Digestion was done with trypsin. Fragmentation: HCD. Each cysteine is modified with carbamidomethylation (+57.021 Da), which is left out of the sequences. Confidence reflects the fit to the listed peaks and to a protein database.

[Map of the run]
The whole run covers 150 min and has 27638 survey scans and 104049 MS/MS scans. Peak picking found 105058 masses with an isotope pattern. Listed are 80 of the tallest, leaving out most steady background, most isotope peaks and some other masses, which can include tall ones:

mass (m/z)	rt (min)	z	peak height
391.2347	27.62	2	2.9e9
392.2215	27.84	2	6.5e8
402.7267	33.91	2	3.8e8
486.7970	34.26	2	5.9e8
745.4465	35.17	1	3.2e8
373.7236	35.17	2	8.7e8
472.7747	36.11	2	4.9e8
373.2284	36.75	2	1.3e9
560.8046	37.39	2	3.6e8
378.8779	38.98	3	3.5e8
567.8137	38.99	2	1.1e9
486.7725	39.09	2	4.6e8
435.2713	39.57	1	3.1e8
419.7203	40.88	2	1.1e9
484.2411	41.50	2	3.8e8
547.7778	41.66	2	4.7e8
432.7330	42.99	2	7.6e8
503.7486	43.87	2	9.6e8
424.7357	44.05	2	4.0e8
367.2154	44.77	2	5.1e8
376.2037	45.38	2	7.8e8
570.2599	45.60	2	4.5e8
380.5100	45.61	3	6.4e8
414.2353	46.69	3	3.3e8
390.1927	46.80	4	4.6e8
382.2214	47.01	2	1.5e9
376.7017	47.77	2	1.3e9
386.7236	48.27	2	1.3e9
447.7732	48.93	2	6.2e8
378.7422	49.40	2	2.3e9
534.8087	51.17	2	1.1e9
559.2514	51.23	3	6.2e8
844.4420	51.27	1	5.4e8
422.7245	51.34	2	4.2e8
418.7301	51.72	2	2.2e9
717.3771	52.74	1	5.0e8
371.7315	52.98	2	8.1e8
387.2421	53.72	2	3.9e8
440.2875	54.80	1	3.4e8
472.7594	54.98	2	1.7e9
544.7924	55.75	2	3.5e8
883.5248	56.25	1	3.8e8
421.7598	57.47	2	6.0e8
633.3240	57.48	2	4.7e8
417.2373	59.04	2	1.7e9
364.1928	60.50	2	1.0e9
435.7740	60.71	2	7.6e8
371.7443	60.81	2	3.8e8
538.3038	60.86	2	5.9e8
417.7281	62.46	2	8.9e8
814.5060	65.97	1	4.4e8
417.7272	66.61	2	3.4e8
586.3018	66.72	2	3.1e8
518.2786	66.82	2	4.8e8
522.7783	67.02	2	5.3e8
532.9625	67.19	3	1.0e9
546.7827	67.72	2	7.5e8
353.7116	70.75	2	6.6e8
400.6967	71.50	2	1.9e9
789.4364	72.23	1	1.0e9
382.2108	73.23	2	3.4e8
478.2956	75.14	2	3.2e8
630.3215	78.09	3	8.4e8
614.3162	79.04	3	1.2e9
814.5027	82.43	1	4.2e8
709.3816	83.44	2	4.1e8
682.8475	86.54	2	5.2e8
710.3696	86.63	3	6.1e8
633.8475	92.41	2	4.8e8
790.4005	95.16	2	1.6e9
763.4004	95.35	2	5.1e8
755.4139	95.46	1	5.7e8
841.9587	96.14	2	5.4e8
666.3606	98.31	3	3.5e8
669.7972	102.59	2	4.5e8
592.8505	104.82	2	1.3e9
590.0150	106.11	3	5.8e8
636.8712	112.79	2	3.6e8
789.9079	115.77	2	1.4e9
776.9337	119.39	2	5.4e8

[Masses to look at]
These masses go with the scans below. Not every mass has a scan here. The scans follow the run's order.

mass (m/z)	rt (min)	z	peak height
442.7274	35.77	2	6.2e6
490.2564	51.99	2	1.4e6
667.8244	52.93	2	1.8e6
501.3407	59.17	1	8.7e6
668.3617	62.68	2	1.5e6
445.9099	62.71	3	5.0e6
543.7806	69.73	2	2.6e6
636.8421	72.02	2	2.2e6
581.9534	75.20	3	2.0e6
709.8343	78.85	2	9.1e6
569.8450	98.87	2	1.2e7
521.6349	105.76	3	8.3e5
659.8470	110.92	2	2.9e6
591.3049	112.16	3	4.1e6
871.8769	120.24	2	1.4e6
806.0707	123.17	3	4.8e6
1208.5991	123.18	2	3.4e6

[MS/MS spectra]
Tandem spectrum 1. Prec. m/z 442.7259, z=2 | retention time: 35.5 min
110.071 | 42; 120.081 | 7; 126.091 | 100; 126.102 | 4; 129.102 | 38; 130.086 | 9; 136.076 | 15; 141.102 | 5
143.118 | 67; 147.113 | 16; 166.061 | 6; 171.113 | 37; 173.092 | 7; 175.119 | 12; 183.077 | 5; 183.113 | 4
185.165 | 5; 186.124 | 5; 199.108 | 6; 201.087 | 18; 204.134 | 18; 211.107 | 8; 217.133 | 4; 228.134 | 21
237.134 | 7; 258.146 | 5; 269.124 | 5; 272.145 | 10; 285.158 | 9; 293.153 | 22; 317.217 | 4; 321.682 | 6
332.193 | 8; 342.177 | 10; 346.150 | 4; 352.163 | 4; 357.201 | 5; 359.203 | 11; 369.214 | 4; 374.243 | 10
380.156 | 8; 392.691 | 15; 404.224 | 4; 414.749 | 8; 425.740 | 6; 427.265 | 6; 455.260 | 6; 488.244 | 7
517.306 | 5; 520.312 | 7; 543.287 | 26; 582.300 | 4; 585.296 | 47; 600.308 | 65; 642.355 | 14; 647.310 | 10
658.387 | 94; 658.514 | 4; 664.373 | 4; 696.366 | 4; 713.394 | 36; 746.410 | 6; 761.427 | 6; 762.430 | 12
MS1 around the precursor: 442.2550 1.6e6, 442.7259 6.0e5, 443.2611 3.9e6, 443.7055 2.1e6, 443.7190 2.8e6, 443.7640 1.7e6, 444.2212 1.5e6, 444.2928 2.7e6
Proposed peptide: EAVPESPR (confidence 90%)
Peaks accounted for: 173.092 is a2 | 175.119 is y1 | 183.077 is b2-H2O | 201.087 is b2 | 293.153 is y5^2 | 342.177 is y3-NH3 | 359.203 is y3 | 488.244 is y4 | 585.296 is y5
Apparently also in the isolation window: KPAEHPFISAAR [z=3] - 404.224 is y4 | 517.306 is y5 | 664.373 is y6 | 761.427 is y7

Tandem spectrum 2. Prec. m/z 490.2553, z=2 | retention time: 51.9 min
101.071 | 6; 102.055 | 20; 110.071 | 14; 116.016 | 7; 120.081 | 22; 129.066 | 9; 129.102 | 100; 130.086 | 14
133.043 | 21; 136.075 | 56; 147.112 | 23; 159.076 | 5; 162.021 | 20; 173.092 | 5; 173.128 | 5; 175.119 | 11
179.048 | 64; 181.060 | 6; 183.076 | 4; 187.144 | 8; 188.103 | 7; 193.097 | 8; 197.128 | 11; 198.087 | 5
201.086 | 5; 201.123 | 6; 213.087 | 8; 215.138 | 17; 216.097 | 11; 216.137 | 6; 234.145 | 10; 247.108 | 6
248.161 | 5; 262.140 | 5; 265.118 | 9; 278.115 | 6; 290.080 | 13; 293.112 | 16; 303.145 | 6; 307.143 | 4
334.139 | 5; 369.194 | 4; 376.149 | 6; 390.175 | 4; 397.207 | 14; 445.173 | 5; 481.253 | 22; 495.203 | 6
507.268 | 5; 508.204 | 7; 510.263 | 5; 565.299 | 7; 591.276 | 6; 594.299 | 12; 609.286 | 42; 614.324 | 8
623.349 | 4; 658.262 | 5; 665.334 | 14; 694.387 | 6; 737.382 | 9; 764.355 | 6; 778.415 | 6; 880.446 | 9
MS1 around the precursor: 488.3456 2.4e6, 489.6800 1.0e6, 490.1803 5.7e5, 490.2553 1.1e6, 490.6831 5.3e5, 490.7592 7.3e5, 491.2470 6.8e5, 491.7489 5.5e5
Proposed peptide: ELKPDYSK (confidence 90%)
Peaks accounted for: 102.055 is a1 | 129.102 is y1-H2O | 130.086 is y1-NH3 | 136.075 is Y immonium | 147.112 is y1 | 215.138 is a2 | 216.137 is y2-H2O | 234.145 is y2 | 369.194 is y6^2 | 376.149 is int. PDY | 397.207 is y3 | 481.253 is prec-H2O^2 | 495.203 is y4-NH3 | 565.299 is b5-H2O | 591.276 is y5-H2O | 609.286 is y5 | 737.382 is y6

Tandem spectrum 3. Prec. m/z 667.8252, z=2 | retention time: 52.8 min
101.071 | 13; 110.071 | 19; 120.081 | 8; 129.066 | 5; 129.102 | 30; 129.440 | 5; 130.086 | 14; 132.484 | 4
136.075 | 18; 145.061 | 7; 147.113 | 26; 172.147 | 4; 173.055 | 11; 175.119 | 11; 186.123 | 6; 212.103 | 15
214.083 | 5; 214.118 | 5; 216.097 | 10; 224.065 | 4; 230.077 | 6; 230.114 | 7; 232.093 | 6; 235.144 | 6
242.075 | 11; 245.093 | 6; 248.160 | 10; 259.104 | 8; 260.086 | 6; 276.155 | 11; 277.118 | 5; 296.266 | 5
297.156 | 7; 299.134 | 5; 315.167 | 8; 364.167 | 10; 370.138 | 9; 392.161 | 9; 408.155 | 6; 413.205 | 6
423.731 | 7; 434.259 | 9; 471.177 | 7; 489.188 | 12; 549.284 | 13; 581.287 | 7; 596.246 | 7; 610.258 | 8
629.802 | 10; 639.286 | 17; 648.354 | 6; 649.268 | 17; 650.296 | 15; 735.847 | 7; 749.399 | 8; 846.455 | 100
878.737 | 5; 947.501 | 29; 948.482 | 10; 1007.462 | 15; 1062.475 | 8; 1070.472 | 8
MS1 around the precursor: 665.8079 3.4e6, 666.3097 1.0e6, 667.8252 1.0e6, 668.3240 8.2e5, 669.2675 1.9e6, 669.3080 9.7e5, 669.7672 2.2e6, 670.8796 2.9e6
Proposed peptide: DGSQTPTVDSVTK (confidence 99%)
Peaks accounted for: 101.071 is Q immonium | 129.102 is y1-H2O | 130.086 is y1-NH3 | 145.061 is a2 | 147.113 is y1 | 173.055 is b2 | 212.103 is int. QT-H2O | 216.097 is int. SQ | 230.114 is int. QT | 232.093 is a3 | 242.075 is b3-H2O | 248.160 is y2 | 260.086 is b3 | 370.138 is b4-H2O | 423.731 is y8^2 | 434.259 is y4 | 471.177 is b5-H2O | 489.188 is b5 | 549.284 is y5 | 648.354 is y6 | 749.399 is y7 | 846.455 is y8 | 947.501 is y9 | 1070.472 is b11-NH3

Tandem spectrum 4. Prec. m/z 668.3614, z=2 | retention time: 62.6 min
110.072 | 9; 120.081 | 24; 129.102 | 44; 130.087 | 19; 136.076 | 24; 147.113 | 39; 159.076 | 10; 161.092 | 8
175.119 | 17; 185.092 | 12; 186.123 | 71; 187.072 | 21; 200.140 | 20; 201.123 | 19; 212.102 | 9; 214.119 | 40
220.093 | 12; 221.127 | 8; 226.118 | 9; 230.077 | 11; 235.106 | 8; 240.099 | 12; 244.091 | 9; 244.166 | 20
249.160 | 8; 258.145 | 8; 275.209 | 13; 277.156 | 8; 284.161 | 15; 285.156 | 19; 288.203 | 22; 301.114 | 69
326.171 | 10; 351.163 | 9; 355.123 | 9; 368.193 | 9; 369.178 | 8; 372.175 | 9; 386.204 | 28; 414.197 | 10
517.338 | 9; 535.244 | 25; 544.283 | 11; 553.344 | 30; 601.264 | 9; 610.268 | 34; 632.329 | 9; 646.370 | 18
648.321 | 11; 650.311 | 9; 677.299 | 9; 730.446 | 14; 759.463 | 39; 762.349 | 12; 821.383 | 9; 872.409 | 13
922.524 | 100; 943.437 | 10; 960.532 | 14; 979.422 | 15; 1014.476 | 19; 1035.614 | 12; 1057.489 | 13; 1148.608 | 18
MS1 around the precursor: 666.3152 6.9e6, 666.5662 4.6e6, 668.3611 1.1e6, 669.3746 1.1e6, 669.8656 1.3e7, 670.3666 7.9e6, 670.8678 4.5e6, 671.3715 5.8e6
Proposed peptide: ADNIYIEEIKK (confidence 99%)
Peaks accounted for: 129.102 is y1-H2O | 130.087 is y1-NH3 | 136.076 is Y immonium | 147.113 is y1 | 159.076 is a2 | 187.072 is b2 | 275.209 is y2 | 301.114 is b3 | 372.175 is int. IEE | 386.204 is a4 | 414.197 is b4 | 517.338 is y4 | 535.244 is int. YIEE | 646.370 is y5 | 759.463 is y6 | 922.524 is y7 | 1035.614 is y8

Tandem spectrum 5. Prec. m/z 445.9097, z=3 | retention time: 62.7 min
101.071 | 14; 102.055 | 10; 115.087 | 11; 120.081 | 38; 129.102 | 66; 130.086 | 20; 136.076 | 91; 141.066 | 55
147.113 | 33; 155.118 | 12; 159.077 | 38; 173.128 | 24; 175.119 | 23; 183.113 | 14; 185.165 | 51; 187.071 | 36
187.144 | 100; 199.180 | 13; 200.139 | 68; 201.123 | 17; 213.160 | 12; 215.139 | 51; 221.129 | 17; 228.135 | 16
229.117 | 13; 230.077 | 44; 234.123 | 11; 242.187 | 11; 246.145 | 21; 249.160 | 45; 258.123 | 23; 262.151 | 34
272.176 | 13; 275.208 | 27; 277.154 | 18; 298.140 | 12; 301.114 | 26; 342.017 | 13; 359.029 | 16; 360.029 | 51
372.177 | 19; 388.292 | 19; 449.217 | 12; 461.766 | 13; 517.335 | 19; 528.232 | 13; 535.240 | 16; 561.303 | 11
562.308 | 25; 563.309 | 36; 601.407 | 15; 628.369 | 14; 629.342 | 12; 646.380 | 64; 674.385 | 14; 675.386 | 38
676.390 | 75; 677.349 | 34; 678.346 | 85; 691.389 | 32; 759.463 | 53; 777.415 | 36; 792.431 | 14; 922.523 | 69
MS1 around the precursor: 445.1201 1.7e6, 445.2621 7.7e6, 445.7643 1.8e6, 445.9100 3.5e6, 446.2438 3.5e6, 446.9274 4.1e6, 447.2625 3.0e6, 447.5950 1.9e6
Same neutral mass as scan 4, in a different charge state and at about the same time. Shared peaks include scan 4's b2, b3, y1, y2, y4, y5, y6 and y7.
Proposed peptide: ADNIYIEEIKK (confidence 99%)
Peaks accounted for: 102.055 is E immonium | 129.102 is y1-H2O | 130.086 is y1-NH3 | 136.076 is Y immonium | 147.113 is y1 | 159.077 is a2 | 187.071 is b2 | 275.208 is y2 | 301.114 is b3 | 372.177 is int. IEE | 388.292 is y3 | 461.766 is y7^2 | 517.335 is y4 | 535.240 is int. YIEE | 628.369 is y5-H2O | 646.380 is y5 | 759.463 is y6 | 922.523 is y7

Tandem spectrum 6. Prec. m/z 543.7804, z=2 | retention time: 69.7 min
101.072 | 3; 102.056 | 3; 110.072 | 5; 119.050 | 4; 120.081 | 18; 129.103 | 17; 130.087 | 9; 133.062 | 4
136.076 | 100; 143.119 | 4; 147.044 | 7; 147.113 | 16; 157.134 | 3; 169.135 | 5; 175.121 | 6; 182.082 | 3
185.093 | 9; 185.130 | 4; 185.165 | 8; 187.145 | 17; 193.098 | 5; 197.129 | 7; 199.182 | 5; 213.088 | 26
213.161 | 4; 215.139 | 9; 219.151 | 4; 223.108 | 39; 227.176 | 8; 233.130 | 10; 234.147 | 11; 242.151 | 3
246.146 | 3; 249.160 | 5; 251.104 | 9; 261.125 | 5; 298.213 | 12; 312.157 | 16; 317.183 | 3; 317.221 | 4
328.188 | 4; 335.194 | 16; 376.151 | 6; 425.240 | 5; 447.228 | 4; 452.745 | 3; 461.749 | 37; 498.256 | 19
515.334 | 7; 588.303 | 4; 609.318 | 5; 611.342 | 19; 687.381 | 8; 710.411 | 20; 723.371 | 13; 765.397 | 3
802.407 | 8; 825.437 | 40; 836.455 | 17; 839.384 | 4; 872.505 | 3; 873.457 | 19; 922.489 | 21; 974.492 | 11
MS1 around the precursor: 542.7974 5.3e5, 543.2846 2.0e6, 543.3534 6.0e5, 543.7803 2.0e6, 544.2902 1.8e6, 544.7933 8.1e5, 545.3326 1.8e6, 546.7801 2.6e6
Proposed peptide: SYINYEGLK (confidence 80%); or none of these (confidence 20%)
Peaks accounted for: 102.056 is E immonium | 129.103 is y1-H2O | 130.087 is y1-NH3 | 136.076 is Y immonium | 147.113 is y1 | 223.108 is a2 | 251.104 is b2 | 317.221 is y3 | 723.371 is y6 | 836.455 is y7

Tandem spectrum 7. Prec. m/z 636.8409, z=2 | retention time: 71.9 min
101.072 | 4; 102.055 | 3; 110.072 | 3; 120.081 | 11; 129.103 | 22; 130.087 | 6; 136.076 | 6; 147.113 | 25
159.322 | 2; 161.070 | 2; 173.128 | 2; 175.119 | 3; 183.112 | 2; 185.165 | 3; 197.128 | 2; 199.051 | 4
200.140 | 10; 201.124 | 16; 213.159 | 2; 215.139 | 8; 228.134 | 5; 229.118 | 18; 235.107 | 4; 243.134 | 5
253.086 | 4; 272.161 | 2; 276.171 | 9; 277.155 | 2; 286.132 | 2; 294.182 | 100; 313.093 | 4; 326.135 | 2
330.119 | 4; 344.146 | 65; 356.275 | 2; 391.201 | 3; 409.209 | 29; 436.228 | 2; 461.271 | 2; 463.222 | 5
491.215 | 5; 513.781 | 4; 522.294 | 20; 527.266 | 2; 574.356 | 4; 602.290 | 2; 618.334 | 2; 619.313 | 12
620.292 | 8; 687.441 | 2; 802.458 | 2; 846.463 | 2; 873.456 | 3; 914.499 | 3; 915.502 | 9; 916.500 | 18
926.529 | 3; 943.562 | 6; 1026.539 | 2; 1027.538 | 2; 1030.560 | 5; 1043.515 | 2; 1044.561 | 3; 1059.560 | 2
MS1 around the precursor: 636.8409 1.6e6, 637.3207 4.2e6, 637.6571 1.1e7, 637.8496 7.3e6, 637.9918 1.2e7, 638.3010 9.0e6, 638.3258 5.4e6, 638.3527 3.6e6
Proposed peptide: LENNDILNTVK (confidence 90%)
Peaks accounted for: 102.055 is E immonium | 129.103 is y1-H2O | 130.087 is y1-NH3 | 147.113 is y1 | 215.139 is a2 | 243.134 is b2 | 461.271 is y4 | 574.356 is y5 | 687.441 is y6 | 1030.560 is y9

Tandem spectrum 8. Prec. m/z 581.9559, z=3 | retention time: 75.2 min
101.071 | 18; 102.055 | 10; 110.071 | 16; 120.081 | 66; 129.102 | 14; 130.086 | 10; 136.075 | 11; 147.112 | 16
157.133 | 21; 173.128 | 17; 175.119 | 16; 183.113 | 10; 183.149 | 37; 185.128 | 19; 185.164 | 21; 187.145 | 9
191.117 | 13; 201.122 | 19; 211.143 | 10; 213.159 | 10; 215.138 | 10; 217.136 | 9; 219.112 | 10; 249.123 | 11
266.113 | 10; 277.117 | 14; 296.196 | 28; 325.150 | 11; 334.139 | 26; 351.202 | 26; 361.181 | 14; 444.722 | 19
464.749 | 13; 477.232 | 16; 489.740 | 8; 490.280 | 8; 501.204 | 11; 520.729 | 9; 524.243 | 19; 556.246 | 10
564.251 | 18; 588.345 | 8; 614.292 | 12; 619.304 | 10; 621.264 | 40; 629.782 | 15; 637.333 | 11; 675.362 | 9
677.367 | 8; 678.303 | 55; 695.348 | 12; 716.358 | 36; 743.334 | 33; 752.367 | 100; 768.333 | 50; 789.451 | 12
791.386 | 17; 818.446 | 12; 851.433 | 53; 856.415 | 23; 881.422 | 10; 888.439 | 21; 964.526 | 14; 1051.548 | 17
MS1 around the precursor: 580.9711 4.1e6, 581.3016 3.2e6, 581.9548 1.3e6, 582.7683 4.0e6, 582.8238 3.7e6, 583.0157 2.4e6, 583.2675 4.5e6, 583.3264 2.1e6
Proposed peptide: FSHELELPINSSGGEK (confidence 99%)
Peaks accounted for: 102.055 is E immonium | 110.071 is H immonium | 120.081 is F immonium | 129.102 is y1-H2O | 130.086 is y1-NH3 | 147.112 is y1 | 444.722 is y9^2 | 477.232 is y5 | 501.204 is b4 | 614.292 is b5 | 678.303 is y7 | 743.334 is b6 | 791.386 is y8 | 856.415 is b7 | 888.439 is y9

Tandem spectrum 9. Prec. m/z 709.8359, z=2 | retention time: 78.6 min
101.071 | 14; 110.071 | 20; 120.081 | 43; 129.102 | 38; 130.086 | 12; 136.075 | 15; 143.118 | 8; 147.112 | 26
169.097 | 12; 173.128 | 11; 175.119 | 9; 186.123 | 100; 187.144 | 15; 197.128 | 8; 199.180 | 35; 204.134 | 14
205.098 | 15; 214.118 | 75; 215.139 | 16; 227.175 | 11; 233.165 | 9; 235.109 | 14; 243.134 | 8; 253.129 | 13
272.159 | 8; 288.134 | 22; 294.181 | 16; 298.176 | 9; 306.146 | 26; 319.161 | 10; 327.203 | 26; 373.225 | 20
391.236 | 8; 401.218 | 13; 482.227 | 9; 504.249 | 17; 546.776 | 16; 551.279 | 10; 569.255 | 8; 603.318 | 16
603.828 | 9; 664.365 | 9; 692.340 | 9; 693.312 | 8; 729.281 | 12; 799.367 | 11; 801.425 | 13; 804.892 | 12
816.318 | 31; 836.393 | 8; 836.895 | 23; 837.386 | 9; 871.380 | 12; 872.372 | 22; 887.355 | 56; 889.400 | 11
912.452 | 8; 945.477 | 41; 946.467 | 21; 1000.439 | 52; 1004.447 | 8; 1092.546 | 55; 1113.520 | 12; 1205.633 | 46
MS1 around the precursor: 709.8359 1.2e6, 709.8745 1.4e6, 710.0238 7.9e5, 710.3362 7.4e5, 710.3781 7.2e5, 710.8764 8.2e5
Proposed peptide: FGTILASCSYDGK (confidence 99%)
Peaks accounted for: 120.081 is F immonium | 129.102 is y1-H2O | 130.086 is y1-NH3 | 136.075 is Y immonium | 147.112 is y1 | 186.123 is y2-H2O | 204.134 is y2 | 205.098 is b2 | 272.159 is int. GTI | 288.134 is b3-H2O | 306.146 is b3 | 319.161 is y3 | 401.218 is b4-H2O | 482.227 is y4 | 569.255 is y5 | 729.281 is y6 | 816.318 is y7 | 887.355 is y8 | 1000.439 is y9 | 1113.520 is y10
Apparently also in the isolation window: NVLFGSHLQEFK [z=2] - 214.118 is b2 | 294.181 is y2 | 327.203 is b3 | 551.279 is y4 | 664.365 is y5 | 801.425 is y6 | 945.477 is y8 | 1092.546 is y9 | 1205.633 is y10

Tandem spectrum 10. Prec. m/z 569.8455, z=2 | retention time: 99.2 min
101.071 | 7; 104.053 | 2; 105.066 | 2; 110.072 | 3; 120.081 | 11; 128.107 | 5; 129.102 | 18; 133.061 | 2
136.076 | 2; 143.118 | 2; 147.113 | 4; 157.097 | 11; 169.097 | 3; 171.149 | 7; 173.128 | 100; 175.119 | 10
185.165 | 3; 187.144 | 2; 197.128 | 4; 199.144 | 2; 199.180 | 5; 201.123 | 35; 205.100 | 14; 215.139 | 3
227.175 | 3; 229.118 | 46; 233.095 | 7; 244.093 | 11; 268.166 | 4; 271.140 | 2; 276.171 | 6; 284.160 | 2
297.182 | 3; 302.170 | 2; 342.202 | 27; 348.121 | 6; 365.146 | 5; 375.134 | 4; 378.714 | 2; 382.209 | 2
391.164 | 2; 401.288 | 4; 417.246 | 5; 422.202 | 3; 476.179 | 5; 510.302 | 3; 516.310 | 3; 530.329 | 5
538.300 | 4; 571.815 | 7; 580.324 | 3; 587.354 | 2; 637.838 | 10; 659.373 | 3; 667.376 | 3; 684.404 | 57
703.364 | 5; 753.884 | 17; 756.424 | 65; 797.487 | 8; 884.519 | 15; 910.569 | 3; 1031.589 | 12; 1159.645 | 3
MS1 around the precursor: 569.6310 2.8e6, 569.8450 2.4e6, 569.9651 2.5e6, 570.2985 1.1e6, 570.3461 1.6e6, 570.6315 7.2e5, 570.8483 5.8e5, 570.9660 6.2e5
Proposed peptide: DLLIPAVNGVK (confidence 99%)
Peaks accounted for: 129.102 is y1-H2O | 147.113 is y1 | 201.123 is a2 | 229.118 is b2 | 268.166 is int. PAV | 271.140 is int. VNG | 342.202 is b3 | 382.209 is int. PAVN | 417.246 is y4 | 516.310 is y5 | 538.300 is int. PAVNGV | 587.354 is y6 | 667.376 is y7-NH3 | 684.404 is y7 | 797.487 is y8 | 910.569 is y9

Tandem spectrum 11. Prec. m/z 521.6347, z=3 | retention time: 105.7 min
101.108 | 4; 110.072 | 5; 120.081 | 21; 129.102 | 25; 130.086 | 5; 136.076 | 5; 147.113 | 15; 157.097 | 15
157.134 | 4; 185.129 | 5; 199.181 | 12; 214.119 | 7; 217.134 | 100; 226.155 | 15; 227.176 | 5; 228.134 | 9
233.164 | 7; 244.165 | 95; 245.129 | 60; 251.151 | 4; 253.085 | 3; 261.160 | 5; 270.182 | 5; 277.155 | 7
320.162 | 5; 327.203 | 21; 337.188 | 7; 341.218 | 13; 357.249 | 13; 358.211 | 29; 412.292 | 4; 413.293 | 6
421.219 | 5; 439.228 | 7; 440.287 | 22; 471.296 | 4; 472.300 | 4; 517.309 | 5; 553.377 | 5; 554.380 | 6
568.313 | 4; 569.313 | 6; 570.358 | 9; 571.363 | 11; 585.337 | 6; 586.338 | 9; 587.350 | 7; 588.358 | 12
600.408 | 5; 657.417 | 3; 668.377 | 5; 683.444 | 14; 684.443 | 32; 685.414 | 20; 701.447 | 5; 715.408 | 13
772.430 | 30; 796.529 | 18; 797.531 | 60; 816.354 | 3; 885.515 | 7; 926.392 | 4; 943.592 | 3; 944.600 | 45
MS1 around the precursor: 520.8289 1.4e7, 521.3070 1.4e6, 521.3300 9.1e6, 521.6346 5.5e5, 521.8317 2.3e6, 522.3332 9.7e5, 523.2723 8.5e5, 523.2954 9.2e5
Proposed peptide: HLSTPQDALLNLIK (confidence 55%); or none of these (confidence 45%)
Peaks accounted for: 101.108 is K immonium | 110.072 is H immonium | 129.102 is y1-H2O | 130.086 is y1-NH3 | 147.113 is y1 | 244.165 is y4^2 | 251.151 is b2 | 357.249 is y6^2 | 421.219 is b4-H2O | 439.228 is b4 | 600.408 is y5

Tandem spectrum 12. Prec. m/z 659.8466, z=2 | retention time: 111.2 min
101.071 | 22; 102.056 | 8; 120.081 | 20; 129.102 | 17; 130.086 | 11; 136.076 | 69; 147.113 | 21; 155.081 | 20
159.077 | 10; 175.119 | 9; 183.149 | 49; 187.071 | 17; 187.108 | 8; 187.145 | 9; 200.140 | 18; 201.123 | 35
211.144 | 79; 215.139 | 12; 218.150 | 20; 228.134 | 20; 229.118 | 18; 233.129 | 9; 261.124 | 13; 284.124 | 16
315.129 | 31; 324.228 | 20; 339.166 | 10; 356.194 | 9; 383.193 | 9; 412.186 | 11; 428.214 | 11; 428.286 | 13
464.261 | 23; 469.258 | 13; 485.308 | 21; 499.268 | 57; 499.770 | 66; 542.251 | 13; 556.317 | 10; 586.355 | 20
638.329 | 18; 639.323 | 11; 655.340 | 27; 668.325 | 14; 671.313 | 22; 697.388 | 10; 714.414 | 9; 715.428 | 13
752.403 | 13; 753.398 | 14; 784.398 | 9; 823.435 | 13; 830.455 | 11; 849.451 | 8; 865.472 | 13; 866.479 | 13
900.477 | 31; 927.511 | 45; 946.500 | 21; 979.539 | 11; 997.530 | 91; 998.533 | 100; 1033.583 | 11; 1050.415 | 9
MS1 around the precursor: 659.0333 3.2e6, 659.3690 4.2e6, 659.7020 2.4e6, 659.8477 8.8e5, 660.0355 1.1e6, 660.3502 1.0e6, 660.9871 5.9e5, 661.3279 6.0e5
Proposed peptide: DLYPDVENIIK (confidence 99%)
Peaks accounted for: 102.056 is E immonium | 129.102 is y1-H2O | 130.086 is y1-NH3 | 136.076 is Y immonium | 147.113 is y1 | 201.123 is a2 | 229.118 is b2 | 464.261 is y8^2 | 715.428 is y6 | 830.455 is y7 | 927.511 is y8

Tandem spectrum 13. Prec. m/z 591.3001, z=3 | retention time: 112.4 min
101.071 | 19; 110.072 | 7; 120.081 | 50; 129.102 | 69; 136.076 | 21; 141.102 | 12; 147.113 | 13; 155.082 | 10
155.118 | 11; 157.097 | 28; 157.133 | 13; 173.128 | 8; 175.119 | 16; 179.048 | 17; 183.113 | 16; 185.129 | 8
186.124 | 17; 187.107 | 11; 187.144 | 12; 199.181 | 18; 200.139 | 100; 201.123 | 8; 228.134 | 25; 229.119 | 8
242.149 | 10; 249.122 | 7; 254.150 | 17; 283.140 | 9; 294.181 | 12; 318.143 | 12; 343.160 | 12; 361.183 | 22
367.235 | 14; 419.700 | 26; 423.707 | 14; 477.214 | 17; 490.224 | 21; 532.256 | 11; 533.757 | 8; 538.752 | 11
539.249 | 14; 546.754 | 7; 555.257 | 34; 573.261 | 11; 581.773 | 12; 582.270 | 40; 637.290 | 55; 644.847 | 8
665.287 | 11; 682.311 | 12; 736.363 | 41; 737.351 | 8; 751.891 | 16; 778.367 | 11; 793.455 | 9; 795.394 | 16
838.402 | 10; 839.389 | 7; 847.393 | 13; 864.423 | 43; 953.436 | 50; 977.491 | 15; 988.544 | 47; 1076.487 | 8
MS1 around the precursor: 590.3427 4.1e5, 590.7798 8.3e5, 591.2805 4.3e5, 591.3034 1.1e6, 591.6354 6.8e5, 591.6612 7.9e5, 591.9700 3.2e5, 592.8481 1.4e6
Proposed peptide: no peptide assigned

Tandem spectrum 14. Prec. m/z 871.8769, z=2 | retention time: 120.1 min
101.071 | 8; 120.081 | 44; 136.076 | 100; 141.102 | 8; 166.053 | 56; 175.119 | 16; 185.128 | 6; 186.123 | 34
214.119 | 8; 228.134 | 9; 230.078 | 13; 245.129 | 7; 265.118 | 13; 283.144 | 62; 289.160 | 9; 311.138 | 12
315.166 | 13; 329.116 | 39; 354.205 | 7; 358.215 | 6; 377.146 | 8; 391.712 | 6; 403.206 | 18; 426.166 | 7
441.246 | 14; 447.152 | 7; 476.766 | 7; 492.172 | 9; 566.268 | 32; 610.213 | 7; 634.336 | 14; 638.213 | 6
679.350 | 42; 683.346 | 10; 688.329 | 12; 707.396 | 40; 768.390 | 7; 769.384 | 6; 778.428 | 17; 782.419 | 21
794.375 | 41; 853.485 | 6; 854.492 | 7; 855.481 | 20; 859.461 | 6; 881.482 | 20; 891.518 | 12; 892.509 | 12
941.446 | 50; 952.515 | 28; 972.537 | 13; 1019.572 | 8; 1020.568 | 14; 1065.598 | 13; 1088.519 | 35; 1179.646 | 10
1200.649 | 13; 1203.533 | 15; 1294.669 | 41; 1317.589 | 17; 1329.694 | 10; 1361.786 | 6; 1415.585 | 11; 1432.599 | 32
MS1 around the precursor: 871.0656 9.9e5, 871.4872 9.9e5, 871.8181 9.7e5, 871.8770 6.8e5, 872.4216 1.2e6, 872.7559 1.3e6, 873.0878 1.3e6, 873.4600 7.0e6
Proposed peptide: YFDNDFFDLYNNR (confidence 99%)
Peaks accounted for: 120.081 is F immonium | 136.076 is Y immonium | 175.119 is y1 | 230.078 is int. DN | 283.144 is a2 | 289.160 is y2 | 311.138 is b2 | 377.146 is int. FDN | 403.206 is y3 | 426.166 is b3 | 492.172 is int. FDND | 566.268 is y4 | 638.213 is b5-NH3 | 679.350 is y5 | 794.375 is y6 | 941.446 is y7 | 1088.519 is y8 | 1203.533 is y9 | 1317.589 is y10 | 1415.585 is y11-NH3 | 1432.599 is y11

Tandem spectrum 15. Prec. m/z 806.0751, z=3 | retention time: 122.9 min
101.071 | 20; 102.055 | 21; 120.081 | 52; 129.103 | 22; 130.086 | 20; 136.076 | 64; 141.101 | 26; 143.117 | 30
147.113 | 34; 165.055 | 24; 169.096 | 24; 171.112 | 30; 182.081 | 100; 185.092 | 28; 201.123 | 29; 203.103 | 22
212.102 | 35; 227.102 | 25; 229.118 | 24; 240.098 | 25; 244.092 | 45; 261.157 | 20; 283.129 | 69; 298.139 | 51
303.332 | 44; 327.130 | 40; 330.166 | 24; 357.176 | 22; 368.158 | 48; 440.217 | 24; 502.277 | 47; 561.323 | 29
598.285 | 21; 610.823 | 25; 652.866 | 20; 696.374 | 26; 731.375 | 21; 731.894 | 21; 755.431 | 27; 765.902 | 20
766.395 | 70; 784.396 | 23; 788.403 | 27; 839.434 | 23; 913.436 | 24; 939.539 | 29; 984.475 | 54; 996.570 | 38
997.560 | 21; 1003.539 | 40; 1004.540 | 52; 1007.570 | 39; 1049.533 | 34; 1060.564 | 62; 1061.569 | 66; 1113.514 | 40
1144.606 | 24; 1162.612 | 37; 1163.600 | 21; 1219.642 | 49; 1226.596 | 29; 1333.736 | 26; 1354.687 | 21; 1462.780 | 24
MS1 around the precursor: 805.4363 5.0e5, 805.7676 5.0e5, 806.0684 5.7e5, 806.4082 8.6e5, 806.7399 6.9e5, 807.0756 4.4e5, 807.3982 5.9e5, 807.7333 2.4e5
Proposed peptide: APEALFHPSVLGLESAGIDQTTY (confidence 90%)
Peaks accounted for: 101.071 is Q immonium | 102.055 is E immonium | 120.081 is F immonium | 136.076 is Y immonium | 141.101 is a2 | 169.096 is b2 | 182.081 is y1 | 283.129 is y2 | 298.139 is b3 | 330.166 is int. LES | 357.176 is int. IDQ | 765.902 is b15-H2O^2 | 766.395 is b7 | 1049.533 is b10 | 1144.606 is b11-H2O | 1162.612 is b11 | 1219.642 is b12

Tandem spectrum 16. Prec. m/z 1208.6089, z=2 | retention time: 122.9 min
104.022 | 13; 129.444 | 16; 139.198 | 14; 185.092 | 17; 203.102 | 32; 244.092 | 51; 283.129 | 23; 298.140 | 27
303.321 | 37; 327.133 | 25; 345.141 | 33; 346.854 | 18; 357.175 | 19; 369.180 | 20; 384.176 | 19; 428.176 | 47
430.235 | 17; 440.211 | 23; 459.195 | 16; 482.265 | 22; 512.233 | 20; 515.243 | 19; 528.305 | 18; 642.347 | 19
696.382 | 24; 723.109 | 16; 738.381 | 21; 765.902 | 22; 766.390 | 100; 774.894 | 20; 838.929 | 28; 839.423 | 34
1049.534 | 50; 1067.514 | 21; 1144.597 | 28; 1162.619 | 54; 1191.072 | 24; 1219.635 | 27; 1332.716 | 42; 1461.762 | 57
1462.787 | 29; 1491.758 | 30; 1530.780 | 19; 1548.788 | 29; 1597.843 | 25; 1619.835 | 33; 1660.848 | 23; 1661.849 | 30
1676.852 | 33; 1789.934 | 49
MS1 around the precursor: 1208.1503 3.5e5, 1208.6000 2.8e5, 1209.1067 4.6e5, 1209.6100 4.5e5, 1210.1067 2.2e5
The same neutral mass as scan 15, at another charge and at about the same time. The peaks in common include scan 15's b3, b7, b10, b11, b12 and y2.
Proposed peptide: APEALFHPSVLGLESAGIDQTTY (confidence 99%)
Peaks accounted for: 185.092 is int. PS | 203.102 is int. TT | 244.092 is int. DQ | 283.129 is y2 | 298.140 is b3 | 345.141 is int. DQT | 357.175 is int. IDQ | 369.180 is b4 | 384.176 is y3 | 482.265 is b5 | 512.233 is y4 | 765.902 is b15-H2O^2 | 766.390 is b7 | 774.894 is b15^2 | 838.929 is b17^2 | 839.423 is b17^2+i | 1049.534 is b10 | 1144.597 is b11-H2O | 1162.619 is b11 | 1219.635 is b12 | 1332.716 is b13 | 1461.762 is b14 | 1530.780 is b15-H2O | 1548.788 is b15 | 1619.835 is b16 | 1676.852 is b17 | 1789.934 is b18

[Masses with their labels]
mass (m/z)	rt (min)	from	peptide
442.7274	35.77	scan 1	EAVPESPR
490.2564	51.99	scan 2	ELKPDYSK
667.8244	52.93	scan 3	DGSQTPTVDSVTK
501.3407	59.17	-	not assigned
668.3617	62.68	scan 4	ADNIYIEEIKK
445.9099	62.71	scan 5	ADNIYIEEIKK
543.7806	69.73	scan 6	SYINYEGLK (uncertain)
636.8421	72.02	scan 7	LENNDILNTVK
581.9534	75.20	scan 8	FSHELELPINSSGGEK
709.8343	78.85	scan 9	FGTILASCSYDGK
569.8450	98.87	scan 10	DLLIPAVNGVK
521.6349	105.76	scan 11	HLSTPQDALLNLIK (uncertain)
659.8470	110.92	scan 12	DLYPDVENIIK
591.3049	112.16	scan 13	not assigned
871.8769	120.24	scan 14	YFDNDFFDLYNNR
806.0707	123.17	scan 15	APEALFHPSVLGLESAGIDQTTY
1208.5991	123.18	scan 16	APEALFHPSVLGLESAGIDQTTY